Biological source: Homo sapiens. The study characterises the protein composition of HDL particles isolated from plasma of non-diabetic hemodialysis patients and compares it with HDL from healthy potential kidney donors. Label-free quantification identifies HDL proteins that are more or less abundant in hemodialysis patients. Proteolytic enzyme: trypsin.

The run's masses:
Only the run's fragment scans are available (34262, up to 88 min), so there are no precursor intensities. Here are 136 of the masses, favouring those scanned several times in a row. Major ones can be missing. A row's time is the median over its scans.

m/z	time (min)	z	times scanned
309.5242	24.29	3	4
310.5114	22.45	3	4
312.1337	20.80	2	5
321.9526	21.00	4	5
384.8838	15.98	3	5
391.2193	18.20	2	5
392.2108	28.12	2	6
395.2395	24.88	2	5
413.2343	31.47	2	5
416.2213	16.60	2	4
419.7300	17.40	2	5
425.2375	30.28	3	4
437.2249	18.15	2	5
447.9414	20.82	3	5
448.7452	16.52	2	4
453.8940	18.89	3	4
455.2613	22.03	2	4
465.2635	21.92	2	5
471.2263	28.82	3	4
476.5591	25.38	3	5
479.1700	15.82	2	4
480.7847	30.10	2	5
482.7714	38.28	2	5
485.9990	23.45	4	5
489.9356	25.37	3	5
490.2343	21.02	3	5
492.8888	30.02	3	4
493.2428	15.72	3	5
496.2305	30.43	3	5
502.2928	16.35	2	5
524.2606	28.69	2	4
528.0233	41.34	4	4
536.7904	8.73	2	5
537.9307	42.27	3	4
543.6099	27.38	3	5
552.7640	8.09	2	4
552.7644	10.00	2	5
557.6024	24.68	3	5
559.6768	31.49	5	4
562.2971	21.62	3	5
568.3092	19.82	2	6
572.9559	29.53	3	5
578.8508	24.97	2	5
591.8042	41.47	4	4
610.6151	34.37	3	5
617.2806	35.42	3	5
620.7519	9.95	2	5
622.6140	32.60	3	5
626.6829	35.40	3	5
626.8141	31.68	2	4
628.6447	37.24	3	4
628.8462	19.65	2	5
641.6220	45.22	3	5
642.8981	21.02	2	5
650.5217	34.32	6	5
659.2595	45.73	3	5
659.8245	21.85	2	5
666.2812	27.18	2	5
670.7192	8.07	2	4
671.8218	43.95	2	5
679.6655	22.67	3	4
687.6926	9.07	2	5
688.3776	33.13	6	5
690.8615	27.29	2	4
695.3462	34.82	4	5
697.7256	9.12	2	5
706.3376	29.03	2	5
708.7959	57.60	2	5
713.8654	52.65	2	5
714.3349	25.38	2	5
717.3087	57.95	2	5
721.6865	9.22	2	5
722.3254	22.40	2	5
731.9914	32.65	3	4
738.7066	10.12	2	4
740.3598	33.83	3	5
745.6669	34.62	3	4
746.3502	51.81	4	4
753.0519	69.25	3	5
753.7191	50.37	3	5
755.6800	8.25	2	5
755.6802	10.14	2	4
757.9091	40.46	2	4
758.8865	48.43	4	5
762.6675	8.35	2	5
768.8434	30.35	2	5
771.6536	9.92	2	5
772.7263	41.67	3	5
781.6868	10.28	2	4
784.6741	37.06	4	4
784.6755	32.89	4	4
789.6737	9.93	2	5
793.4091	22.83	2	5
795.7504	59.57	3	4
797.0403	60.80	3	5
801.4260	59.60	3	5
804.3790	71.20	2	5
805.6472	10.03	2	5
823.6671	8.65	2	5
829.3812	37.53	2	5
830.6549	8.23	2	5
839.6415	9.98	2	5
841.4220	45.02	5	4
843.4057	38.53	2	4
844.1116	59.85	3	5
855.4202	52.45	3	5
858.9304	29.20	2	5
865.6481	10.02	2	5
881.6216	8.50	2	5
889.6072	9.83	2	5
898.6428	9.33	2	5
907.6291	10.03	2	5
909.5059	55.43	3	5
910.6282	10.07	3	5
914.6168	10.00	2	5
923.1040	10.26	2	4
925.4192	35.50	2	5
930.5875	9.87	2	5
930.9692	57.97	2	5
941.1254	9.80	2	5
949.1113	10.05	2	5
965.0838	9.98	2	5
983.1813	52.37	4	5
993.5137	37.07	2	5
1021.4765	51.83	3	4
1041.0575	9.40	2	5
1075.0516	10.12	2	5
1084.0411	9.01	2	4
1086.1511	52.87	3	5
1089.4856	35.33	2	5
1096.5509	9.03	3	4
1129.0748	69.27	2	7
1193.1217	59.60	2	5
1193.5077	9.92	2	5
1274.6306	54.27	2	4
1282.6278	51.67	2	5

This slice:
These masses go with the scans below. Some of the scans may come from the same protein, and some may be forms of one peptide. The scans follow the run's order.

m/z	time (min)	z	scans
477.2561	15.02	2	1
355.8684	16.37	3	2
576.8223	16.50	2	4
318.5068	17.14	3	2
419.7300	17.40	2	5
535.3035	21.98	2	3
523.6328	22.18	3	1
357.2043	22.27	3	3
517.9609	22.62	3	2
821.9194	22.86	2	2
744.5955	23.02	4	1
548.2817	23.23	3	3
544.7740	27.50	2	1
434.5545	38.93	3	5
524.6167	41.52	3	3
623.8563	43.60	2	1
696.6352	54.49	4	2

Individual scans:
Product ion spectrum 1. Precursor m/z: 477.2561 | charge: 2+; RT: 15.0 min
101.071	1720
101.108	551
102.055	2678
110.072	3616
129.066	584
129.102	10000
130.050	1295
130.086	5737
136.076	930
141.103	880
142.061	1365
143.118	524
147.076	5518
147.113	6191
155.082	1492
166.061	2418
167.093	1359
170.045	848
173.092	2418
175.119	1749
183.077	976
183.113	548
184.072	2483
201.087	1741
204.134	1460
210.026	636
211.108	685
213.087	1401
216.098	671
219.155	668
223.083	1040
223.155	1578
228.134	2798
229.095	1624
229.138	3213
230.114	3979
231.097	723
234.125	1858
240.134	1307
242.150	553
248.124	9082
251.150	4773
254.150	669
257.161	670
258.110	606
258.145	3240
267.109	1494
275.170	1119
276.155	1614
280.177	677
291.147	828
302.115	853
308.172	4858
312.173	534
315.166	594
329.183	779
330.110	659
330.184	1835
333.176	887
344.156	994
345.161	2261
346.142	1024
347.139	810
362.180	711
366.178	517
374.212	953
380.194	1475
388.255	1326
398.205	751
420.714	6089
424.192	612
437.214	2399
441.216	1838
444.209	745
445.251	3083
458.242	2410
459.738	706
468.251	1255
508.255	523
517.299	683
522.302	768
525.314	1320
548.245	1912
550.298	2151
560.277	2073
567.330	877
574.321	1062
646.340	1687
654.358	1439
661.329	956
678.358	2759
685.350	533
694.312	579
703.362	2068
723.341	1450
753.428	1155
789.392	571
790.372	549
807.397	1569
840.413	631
Shortlist:
- LHE[Carbamidomethyl]LQEK (prob. 55%)
- LH[Carbamidomethyl]ELQEK (prob. 10%)
Too few site-determining ions to place the modification firmly.
From: Apolipoprotein A-I (APOA1, P02647), if the peptide is right
Peak identities under the best match:
immonium Q 101.071
immonium K 101.108
immonium E 102.055
immonium H 110.072
y1-H2O+ 129.102
y1-NH3+ 130.086
y1+ 147.113
a2+ 223.155
b2+ 251.150
y2-H2O+ 258.145
y2+ 276.155
y6++ 420.714
b3+ 437.214
precursor-H2O++ 468.251
y4+ 517.299
a4+ 522.302
b4+ 550.298
b5-NH3+ 661.329
b5+ 678.358
y5-H2O+ 685.350
y5+ 703.362
b6-H2O+ 789.392
b6-NH3+ 790.372
b6+ 807.397
y6+ 840.413

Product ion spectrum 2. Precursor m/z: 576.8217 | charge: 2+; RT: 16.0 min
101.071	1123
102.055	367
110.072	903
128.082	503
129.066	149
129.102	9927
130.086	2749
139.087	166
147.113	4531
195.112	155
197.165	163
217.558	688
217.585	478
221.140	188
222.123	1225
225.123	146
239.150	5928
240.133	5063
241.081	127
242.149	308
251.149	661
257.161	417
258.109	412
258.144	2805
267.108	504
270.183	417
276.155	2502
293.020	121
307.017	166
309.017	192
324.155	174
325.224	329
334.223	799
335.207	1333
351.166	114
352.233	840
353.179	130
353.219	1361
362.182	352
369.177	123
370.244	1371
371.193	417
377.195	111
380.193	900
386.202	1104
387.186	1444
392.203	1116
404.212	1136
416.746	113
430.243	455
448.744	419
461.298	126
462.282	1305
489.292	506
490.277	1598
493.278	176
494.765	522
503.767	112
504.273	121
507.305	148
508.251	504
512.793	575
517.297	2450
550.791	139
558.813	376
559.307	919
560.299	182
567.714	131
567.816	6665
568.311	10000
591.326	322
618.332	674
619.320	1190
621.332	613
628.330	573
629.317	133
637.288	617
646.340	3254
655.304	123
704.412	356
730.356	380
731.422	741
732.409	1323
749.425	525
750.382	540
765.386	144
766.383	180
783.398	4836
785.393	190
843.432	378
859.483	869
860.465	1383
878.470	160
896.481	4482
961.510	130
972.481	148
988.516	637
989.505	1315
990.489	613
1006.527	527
Shortlist:
- QKLHELQEK (prob. 99%)
From: Apolipoprotein A-I (APOA1, P02647)
Peak identities:
a1+ 101.071
immonium E 102.055
immonium H 110.072
y1-H2O+ 129.102
y1-NH3+ 130.086
y1+ 147.113
b2-H2O+ 239.150
b2-NH3+ 240.133
LQ internal 242.149
LH internal 251.149
b2+ 257.161
QE internal 258.109
y2-H2O+ 258.144
HE internal 267.108
y2+ 276.155
b3-H2O+ 352.233
ELQ-H2O internal 353.179
b3-NH3+ 353.219
LHE-H2O internal 362.182
b3+ 370.244
ELQ internal 371.193
LHE internal 380.193
y3-H2O+ 386.202
y3-NH3+ 387.186
y6++ 392.203
y3+ 404.212
b7-H2O++ 430.243
y7++ 448.744
b4-H2O+ 489.292
b4-NH3+ 490.277
LHEL internal 493.278
b8-H2O++ 494.765
b8++ 503.767
y8-NH3++ 504.273
b4+ 507.305
HELQ internal 508.251
y8++ 512.793
y4+ 517.297
precursor-H2O++ 567.816
precursor-NH3++ 568.311
b5-H2O+ 618.332
b5-NH3+ 619.320
y5-H2O+ 628.330
y5-NH3+ 629.317
y5+ 646.340
b6-H2O+ 731.422
b6-NH3+ 732.409
b6+ 749.425
y6-H2O+ 765.386
y6+ 783.398
b7-H2O+ 859.483
b7-NH3+ 860.465
y7-H2O+ 878.470
y7+ 896.481
b8-H2O+ 988.516
b8-NH3+ 989.505
b8+ 1006.527

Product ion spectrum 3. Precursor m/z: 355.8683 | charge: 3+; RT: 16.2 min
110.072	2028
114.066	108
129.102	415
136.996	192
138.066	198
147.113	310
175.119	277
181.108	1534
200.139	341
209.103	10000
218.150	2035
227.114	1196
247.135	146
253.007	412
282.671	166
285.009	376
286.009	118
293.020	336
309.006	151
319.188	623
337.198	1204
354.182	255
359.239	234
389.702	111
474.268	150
Shortlist:
- ARAH[Carbamidomethyl]VDALR (prob. 25%)
- [Carbamidomethyl]-ARAHVDALR (prob. 10%)
Too few site-determining ions to place the modification firmly.
From: Apolipoprotein A-I (APOA1, P02647), if the peptide is right
Peak identities under the best match:
immonium H 110.072
y1+ 175.119
b4++ 247.135
b6++ 354.182
y3+ 359.239
b7++ 389.702
y4+ 474.268

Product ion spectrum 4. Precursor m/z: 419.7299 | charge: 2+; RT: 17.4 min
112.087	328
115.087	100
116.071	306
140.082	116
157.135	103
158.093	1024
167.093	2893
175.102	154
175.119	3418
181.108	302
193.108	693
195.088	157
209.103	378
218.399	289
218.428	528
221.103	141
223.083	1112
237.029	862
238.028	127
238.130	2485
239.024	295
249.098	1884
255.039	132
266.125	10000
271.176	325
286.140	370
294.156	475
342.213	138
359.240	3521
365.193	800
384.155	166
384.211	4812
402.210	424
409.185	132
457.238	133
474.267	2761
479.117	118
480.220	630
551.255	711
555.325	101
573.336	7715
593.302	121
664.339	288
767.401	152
Shortlist:
- AH[Carbamidomethyl]VDALR (prob. 90%)
From: Apolipoprotein A-I (APOA1, P02647)
Peak identities:
immonium R-NH3 112.087
y1-NH3+ 158.093
y1+ 175.119
a2+ 238.130
b2+ 266.125
y2-NH3+ 271.176
VDA internal 286.140
H[Carbamidomethyl]V internal 294.156
y3-NH3+ 342.213
y3+ 359.240
b3+ 365.193
y6++ 384.211
H[Carbamidomethyl]VD internal 409.185
y4-NH3+ 457.238
y4+ 474.267
b4+ 480.220
b5+ 551.255
y5-H2O+ 555.325
y5+ 573.336
b6+ 664.339

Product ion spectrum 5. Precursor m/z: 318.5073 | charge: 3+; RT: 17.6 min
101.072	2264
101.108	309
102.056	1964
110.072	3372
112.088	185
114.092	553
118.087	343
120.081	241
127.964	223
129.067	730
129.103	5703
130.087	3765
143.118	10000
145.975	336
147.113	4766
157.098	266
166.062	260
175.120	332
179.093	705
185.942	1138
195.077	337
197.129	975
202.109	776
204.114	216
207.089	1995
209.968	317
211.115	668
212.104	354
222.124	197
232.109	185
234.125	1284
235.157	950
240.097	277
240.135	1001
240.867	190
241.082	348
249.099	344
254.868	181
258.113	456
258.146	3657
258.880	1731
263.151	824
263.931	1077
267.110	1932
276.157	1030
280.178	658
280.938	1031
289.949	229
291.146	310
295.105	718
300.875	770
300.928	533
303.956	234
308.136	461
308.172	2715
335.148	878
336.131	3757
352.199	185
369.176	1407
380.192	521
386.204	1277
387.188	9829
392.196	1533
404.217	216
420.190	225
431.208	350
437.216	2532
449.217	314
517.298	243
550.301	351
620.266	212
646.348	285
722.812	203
Compared with scan 2, this peptide measures about 199.13 Da lighter. Recurring here: scan 2's y1+, y2+, y3+, y4+, y5+ and y6++. Moved by the same mass: scan 2's b4+ to 308.172 (b2+ here), b6+ to 550.301 (b4+ here).
Shortlist:
- [Carbamidomethyl]-LHELQEK (prob. 55%)
- LH[Carbamidomethyl]ELQEK (prob. 30%)
Too few site-determining ions to place the modification firmly.
From: Apolipoprotein A-I (APOA1, P02647)
Peak identities under the best match:
immonium Q 101.072
immonium K 101.108
immonium E 102.056
immonium H 110.072
y1-H2O+ 129.103
y1-NH3+ 130.087
a1+ 143.118
y1+ 147.113
HE-H2O internal 249.099
y2-H2O+ 258.146
HE internal 267.110
y2+ 276.157
a2+ 280.178
b2+ 308.172
HEL internal 380.192
y3-H2O+ 386.204
y3-NH3+ 387.188
y6++ 392.196
y3+ 404.217
b3+ 437.216
y4+ 517.298
b4+ 550.301
y5+ 646.348

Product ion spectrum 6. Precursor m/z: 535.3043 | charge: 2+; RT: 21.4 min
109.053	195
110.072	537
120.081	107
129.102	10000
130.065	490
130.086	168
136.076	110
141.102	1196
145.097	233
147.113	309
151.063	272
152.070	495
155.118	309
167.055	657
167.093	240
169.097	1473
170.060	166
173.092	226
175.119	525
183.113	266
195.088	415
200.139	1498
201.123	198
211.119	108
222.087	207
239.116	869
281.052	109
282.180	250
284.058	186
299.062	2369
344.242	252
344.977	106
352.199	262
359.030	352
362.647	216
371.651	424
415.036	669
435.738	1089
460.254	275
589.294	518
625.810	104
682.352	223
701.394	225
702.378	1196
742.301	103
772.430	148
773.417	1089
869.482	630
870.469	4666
Shortlist:
- AKPALED[Carbamidomethyl]LR (prob. 65%)
- AKPALE[Carbamidomethyl]DLR (prob. 5%)
Too few site-determining ions to place the modification firmly.
From: Apolipoprotein A-I (APOA1, P02647), if the peptide is right
Peak identities under the best match:
y1+ 175.119
b2-NH3+ 183.113
b2+ 200.139
PAL internal 282.180
y7++ 435.738
y3+ 460.254
y4+ 589.294
y5+ 702.378
y6+ 773.417
y7+ 870.469

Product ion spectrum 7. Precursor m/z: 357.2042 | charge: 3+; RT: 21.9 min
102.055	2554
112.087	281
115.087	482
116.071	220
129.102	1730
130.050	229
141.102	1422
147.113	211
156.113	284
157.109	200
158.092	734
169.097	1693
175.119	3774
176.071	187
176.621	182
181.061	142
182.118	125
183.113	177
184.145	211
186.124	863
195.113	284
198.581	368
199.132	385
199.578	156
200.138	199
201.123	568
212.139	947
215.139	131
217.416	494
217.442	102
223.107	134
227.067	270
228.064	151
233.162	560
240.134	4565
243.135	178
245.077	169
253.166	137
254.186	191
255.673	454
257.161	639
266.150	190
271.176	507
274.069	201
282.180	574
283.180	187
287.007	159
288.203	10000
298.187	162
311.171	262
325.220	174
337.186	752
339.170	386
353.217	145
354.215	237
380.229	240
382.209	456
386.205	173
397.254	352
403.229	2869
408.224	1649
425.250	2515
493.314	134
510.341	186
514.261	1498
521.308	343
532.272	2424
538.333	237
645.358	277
Shortlist:
- [Carbamidomethyl]-AKPALEDLR (prob. 65%)
- AK[Carbamidomethyl]PALEDLR (prob. 10%)
Too few site-determining ions to place the modification firmly.
From: Apolipoprotein A-I (APOA1, P02647), if the peptide is right
Peak identities under the best match:
immonium E 102.055
immonium R-NH3 112.087
y1-H2O+ 157.109
y1-NH3+ 158.092
b3-NH3++ 169.097
y1+ 175.119
LE-CO internal 215.139
ED-H2O internal 227.067
b2-NH3+ 240.134
LE internal 243.135
ED internal 245.077
b2+ 257.161
y2-NH3+ 271.176
PAL internal 282.180
y2+ 288.203
b3-NH3+ 337.186
b3+ 354.215
y3-NH3+ 386.205
a4+ 397.254
y3+ 403.229
b4-NH3+ 408.224
b4+ 425.250
a5+ 510.341
y4-H2O+ 514.261
b5-NH3+ 521.308
y4+ 532.272
b5+ 538.333
y5+ 645.358

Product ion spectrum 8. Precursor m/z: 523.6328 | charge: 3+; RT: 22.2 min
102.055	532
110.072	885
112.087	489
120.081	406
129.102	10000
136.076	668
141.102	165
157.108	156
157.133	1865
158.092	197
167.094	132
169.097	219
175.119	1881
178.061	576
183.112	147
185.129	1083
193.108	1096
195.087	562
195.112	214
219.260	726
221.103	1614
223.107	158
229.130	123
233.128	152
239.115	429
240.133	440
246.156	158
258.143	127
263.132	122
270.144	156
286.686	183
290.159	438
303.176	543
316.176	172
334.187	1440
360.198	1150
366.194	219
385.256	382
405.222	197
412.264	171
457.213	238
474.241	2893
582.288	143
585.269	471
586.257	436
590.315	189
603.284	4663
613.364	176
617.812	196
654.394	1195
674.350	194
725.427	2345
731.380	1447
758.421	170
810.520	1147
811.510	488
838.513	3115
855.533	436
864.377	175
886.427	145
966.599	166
Shortlist:
- LAARLEALKENGGAR (prob. 99%)
From: Apolipoprotein A-I (APOA1, P02647)
Peak identities:
immonium E 102.055
immonium R-NH3 112.087
y1-H2O+ 157.108
a2+ 157.133
y1-NH3+ 158.092
y1+ 175.119
b2+ 185.129
y2-NH3+ 229.130
KE-H2O internal 240.133
y2+ 246.156
KE internal 258.143
y3+ 303.176
y4+ 360.198
y7++ 366.194
b4+ 412.264
y5-NH3+ 457.213
y5+ 474.241
y6-H2O+ 585.269
y6-NH3+ 586.257
y6+ 603.284
b6+ 654.394
b7+ 725.427
y7+ 731.380
a8+ 810.520
b8+ 838.513
b9+ 966.599

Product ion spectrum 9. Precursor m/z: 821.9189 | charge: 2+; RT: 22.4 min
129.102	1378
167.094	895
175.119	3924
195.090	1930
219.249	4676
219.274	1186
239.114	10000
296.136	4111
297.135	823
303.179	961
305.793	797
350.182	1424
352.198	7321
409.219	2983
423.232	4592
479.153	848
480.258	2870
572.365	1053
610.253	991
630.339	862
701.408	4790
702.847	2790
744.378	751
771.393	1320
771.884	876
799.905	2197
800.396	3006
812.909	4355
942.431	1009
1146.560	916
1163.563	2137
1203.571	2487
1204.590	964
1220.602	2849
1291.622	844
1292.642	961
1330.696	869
Shortlist:
- THLAPYSD[Carbamidomethyl]ELRQR (prob. 40%)
- TH[Carbamidomethyl]LAPYSDELRQR (prob. 25%)
Too few site-determining ions to place the modification firmly.
From: Apolipoprotein A-I (APOA1, P02647), if the peptide is right
Peak identities under the best match:
y1+ 175.119
b2+ 239.114
y2+ 303.179
b3+ 352.198
b4+ 423.232
y4+ 572.365
y5+ 701.408
y12++ 771.393
precursor-H2O++ 812.909
b8+ 942.431
y9-NH3+ 1203.571
y9+ 1220.602
y10+ 1291.622

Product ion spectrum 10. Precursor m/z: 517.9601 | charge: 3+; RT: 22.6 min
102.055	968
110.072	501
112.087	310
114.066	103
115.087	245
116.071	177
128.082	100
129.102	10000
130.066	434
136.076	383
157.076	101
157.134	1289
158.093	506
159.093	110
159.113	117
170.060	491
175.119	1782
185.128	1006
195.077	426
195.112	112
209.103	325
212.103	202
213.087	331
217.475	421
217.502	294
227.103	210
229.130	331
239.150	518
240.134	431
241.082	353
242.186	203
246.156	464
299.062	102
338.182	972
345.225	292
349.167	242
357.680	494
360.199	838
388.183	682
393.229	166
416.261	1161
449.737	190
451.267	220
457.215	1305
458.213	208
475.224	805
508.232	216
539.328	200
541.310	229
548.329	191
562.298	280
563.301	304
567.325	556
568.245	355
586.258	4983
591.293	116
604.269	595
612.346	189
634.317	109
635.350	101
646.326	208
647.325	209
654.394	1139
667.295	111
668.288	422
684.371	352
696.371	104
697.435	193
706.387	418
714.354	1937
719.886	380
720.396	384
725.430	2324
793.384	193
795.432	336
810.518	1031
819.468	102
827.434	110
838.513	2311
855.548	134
Against scan 8, this peptide measures about 17.02 Da lighter. The peaks in common include scan 8's b2+, b6+, b7+, b8+, y1+, y2+ and y4+. Shifted by that mass, divided by the ion's charge: scan 8's y5+ to 457.215, y6+ to 586.258, y7+ to 714.354, y7++ to 357.680.
Shortlist:
- LAARLEALKEN[Ammonia-loss]GGAR (prob. 90%)
From: Apolipoprotein A-I (APOA1, P02647)
Peak identities:
immonium E 102.055
immonium R-NH3 112.087
a2+ 157.134
y1-NH3+ 158.093
y1+ 175.119
b2+ 185.128
y2-NH3+ 229.130
LK internal 242.186
y2+ 246.156
y7-NH3++ 349.167
y7++ 357.680
y4+ 360.199
y9++ 449.737
y5+ 457.215
b10-H2O++ 539.328
b10++ 548.329
y6-H2O+ 568.245
y6+ 586.258
b6+ 654.394
y13++ 684.371
a7+ 697.435
y7+ 714.354
y14++ 719.886
b7+ 725.430
a8+ 810.518
y8+ 827.434
b8+ 838.513

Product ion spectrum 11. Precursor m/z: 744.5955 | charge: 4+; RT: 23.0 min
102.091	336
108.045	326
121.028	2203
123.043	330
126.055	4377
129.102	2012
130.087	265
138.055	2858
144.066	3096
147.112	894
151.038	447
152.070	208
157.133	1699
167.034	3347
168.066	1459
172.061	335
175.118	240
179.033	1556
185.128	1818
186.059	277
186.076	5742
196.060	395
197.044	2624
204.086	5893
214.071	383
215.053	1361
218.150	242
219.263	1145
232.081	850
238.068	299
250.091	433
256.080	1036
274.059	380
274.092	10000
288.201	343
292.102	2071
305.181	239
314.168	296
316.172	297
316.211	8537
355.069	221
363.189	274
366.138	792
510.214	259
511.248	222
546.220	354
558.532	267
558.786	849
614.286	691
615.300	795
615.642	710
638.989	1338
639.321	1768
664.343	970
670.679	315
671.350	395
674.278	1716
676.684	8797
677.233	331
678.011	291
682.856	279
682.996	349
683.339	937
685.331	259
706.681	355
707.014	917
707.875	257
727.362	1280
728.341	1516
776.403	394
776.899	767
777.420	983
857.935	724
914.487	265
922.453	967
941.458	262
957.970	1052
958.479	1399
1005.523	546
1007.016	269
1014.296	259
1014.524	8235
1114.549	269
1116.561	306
Shortlist:
- LAEYHAKATEHLSTLSEK with O-linked sugar of composition HexNAc1Hex1NeuAc2 (+947.323 Da) (unlocalised) (prob. 90%)
From: Apolipoprotein A-I (APOA1, P02647)
Peak identities:
y1-H2O+ 129.102
y1-NH3+ 130.087
HexNAc fragment oxonium 138.055
HexNAc fragment oxonium 144.066
y1+ 147.112
a2+ 157.133
HexNAc-2H2O oxonium 168.066
b2+ 185.128
HexNAc-H2O oxonium 186.076
HexNAc oxonium 204.086
NeuAc-H2O oxonium 274.092
NeuAc oxonium 292.102
b3+ 314.168
y3+ 363.189
HexHexNAc oxonium 366.138
Y1++++ 558.532
b5+ 614.286
y16+++ 615.300
y17+++ 638.989
y17+++ 13C 639.321
y6+ 664.343
Y0+++ 676.684
b12++ 682.856
b6+ 685.331
y13++ 707.875
y14++ 776.403
b14++ 776.899
y7+ 777.420
y15++ 857.935
y8+ 914.487
y16++ 922.453
b17++ 941.458
y17++ 957.970
y17++ 13C 958.479
Y0++ 1014.524
b10+ 1114.549

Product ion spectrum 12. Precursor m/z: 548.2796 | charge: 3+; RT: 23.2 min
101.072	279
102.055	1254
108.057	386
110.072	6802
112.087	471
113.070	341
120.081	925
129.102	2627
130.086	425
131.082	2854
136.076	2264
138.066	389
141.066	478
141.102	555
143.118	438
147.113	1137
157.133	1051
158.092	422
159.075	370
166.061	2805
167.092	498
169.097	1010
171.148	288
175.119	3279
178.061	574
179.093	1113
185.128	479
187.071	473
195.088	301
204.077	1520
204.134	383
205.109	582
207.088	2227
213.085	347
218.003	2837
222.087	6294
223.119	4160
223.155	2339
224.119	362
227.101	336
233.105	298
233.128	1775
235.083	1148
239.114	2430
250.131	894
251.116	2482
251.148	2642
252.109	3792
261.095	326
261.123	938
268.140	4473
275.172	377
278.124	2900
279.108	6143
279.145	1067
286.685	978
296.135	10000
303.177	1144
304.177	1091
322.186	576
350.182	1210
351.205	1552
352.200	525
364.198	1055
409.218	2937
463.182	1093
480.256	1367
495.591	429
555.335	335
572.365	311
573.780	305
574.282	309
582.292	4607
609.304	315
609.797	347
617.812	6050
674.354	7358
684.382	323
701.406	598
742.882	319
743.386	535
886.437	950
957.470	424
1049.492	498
Shortlist:
- [Carbamidomethyl]-THLAPYSDELRQR (prob. 80%)
From: Apolipoprotein A-I (APOA1, P02647), if the peptide is right
Peak identities:
immonium Q 101.072
immonium E 102.055
immonium H 110.072
immonium R-NH3 112.087
a1+ 131.082
immonium Y 136.076
AP-CO internal 141.102
LA-CO internal 157.133
y1-NH3+ 158.092
b1+ 159.075
AP internal 169.097
y1+ 175.119
LA internal 185.128
HL-CO internal 223.155
PY-CO internal 233.128
HL internal 251.148
PY internal 261.123
a2+ 268.140
b2-H2O+ 278.124
y4++ 286.685
b2+ 296.135
y2+ 303.177
HLA internal 322.186
y5++ 351.205
b3+ 409.218
PYSD internal 463.182
b4+ 480.256
y12+++ 495.591
y4-NH3+ 555.335
y4+ 572.365
y9-NH3++ 573.780
y9-NH3++ 13C 574.282
y9++ 582.292
y10-NH3++ 609.304
y10++ 617.812
y11++ 674.354
y5-NH3+ 684.382
y5+ 701.406
y12++ 742.882
y12++ 13C 743.386
y7-NH3+ 886.437
y8-NH3+ 1049.492

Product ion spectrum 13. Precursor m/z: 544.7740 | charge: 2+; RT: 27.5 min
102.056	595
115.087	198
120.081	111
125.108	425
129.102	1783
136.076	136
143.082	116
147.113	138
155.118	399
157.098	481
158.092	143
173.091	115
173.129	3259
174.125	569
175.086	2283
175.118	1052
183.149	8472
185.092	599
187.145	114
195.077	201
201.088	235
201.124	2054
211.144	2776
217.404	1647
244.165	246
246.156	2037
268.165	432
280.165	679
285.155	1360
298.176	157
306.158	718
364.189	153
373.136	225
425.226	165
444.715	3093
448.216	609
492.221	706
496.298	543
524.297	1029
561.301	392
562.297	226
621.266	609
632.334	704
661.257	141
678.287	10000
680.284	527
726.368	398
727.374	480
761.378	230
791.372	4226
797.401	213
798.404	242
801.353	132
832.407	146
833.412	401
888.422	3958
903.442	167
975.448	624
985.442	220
Shortlist:
- LSPLGEE[Carbamidomethyl]MR (prob. 70%)
From: Apolipoprotein A-I (APOA1, P02647), if the peptide is right
Peak identities:
immonium E 102.056
SP-CO internal 157.098
y1-NH3+ 158.092
a2+ 173.129
y1+ 175.118
PL-CO internal 183.149
SP internal 185.092
b2+ 201.124
PL internal 211.144
PLG internal 268.165
b3-H2O+ 280.165
b3+ 298.176
y2+ 306.158
GEE[Carbamidomethyl] internal 373.136
y7++ 444.715
y3+ 492.221
y4+ 621.266
y5-NH3+ 661.257
y5+ 678.287
y6+ 791.372
y7+ 888.422
y8+ 975.448

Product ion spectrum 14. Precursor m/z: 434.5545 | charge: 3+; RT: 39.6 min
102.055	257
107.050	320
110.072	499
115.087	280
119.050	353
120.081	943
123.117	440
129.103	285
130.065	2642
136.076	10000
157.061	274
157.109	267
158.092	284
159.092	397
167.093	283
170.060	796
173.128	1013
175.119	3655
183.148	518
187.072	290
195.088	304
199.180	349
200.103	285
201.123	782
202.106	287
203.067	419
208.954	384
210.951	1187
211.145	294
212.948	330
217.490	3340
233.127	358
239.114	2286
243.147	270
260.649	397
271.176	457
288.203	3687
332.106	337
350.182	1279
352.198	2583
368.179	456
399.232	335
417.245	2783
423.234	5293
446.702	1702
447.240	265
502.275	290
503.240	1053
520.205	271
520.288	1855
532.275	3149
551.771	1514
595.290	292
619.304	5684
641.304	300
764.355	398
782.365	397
Shortlist:
- THLAPYSDELR (prob. 99%)
From: Apolipoprotein A-I (APOA1, P02647)
Peak identities:
immonium E 102.055
immonium H 110.072
immonium Y 136.076
y1-H2O+ 157.109
y1-NH3+ 158.092
y1+ 175.119
SD internal 203.067
b2+ 239.114
b5++ 260.649
y2-NH3+ 271.176
y2+ 288.203
SDE internal 332.106
b3+ 352.198
y3-H2O+ 399.232
y3+ 417.245
b4+ 423.234
b5-H2O+ 502.275
b5+ 520.288
y4+ 532.275
y5+ 619.304
y6-H2O+ 764.355
y6+ 782.365

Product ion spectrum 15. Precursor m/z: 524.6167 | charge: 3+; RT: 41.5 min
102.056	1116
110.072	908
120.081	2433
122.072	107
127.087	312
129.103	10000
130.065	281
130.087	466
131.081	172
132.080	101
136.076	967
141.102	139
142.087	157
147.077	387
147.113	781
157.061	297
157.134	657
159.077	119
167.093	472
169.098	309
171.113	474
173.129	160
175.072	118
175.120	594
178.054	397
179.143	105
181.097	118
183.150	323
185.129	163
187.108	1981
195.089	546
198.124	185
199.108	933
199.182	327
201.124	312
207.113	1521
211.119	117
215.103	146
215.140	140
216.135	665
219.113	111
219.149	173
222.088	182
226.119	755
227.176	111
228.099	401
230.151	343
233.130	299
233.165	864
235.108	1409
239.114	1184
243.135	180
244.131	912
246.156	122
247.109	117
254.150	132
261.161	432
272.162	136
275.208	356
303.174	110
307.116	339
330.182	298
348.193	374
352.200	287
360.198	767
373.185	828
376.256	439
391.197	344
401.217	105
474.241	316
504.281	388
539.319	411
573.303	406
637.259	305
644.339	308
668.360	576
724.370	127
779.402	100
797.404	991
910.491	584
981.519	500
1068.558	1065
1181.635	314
Shortlist:
- [Carbamidomethyl]-VSFLSALEEYTKK (prob. 70%)
From: Apolipoprotein A-I (APOA1, P02647), if the peptide is right
Peak identities:
immonium E 102.056
immonium F 120.081
a1+ 129.103
y1-NH3+ 130.087
SA-CO internal 131.081
immonium Y 136.076
y1+ 147.113
AL-CO internal 157.134
SA internal 159.077
LS-CO internal 173.129
AL internal 185.129
LS internal 201.124
SF-CO internal 207.113
LE-CO internal 215.140
a2+ 216.135
b2-H2O+ 226.119
TK internal 230.151
SF internal 235.108
LE internal 243.135
b2+ 244.131
LSA-H2O internal 254.150
y4-H2O++ 261.161
LSA internal 272.162
y2+ 275.208
SFL-H2O internal 330.182
SFL internal 348.193
b3-H2O+ 373.185
y3+ 376.256
b3+ 391.197
b4+ 504.281
y4+ 539.319
b5-H2O+ 573.303
b6-H2O+ 644.339
y5+ 668.360
y6-H2O+ 779.402
y6+ 797.404
y7+ 910.491
y8+ 981.519
y9+ 1068.558
y10+ 1181.635

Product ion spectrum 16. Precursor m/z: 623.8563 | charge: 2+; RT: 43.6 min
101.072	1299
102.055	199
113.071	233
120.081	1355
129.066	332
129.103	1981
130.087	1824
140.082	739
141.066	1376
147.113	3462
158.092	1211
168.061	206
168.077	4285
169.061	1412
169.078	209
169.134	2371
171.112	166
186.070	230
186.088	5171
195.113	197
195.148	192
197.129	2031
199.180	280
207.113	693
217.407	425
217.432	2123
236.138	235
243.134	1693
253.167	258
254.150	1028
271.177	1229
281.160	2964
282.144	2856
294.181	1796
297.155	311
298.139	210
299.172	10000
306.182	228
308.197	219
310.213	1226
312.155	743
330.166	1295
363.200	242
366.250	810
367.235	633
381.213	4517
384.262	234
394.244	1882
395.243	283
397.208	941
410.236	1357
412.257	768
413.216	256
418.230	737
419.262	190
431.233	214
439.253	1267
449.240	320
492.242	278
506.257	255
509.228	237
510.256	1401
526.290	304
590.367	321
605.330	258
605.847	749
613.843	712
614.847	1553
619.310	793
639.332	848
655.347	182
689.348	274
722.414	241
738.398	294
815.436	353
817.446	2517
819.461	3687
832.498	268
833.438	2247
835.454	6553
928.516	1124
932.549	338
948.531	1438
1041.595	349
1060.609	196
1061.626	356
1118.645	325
Shortlist: unknown

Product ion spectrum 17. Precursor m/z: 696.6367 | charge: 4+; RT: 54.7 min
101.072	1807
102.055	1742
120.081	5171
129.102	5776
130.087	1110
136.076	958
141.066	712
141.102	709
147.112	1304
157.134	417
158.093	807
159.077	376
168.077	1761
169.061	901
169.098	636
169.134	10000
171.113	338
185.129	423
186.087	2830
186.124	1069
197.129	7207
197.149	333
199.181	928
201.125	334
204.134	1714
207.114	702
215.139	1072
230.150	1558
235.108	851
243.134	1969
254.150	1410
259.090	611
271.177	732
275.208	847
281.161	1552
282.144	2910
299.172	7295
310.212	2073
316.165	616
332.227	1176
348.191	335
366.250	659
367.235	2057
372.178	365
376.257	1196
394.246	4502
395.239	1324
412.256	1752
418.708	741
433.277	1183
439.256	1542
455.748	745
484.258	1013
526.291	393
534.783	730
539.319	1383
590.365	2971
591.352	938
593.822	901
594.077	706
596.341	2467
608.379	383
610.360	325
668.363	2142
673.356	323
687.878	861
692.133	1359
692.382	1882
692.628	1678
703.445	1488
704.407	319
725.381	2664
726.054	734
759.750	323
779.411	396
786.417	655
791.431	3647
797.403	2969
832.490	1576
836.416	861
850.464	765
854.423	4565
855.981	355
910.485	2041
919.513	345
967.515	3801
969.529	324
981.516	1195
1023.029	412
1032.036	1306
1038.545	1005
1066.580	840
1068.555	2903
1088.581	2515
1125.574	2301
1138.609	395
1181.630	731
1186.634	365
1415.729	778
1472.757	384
Shortlist: unknown

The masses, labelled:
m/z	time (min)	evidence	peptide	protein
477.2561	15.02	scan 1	LHE[Carbamidomethyl]LQEK (uncertain)	APOA1, if the peptide is right
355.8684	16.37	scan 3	ARAH[Carbamidomethyl]VDALR (only a guess)	APOA1, if the peptide is right
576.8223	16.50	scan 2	QKLHELQEK	APOA1
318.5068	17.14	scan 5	[Carbamidomethyl]-LHELQEK (site uncertain)	APOA1
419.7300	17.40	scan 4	AH[Carbamidomethyl]VDALR	APOA1
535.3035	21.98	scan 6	AKPALED[Carbamidomethyl]LR (uncertain)	APOA1, if the peptide is right
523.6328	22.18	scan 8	LAARLEALKENGGAR	APOA1
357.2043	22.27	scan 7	[Carbamidomethyl]-AKPALEDLR (uncertain)	APOA1, if the peptide is right
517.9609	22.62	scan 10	LAARLEALKEN[Ammonia-loss]GGAR	APOA1
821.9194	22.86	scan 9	THLAPYSD[Carbamidomethyl]ELRQR (only a guess)	APOA1, if the peptide is right
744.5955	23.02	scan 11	LAEYHAKATEHLSTLSEK plus O-linked sugar of composition HexNAc1Hex1NeuAc2 (+947.323 Da), site not determined	APOA1
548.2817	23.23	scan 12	[Carbamidomethyl]-THLAPYSDELRQR (uncertain)	APOA1, if the peptide is right
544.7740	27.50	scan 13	LSPLGEE[Carbamidomethyl]MR (uncertain)	APOA1, if the peptide is right
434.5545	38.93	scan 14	THLAPYSDELR	APOA1
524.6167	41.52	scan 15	[Carbamidomethyl]-VSFLSALEEYTKK (uncertain)	APOA1, if the peptide is right
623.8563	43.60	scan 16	not assigned	-
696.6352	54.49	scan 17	not assigned	-

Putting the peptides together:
- Scans 2, 4, 5, 8, 10, 11 and 14: 6 peptides of Apolipoprotein A-I (APOA1, P02647). These scans cover residues 156-164, 178-195 and 198-230 of its 267 residues. Scans 1, 3, 6, 7, 9, 12, 13 and 15 may belong here too.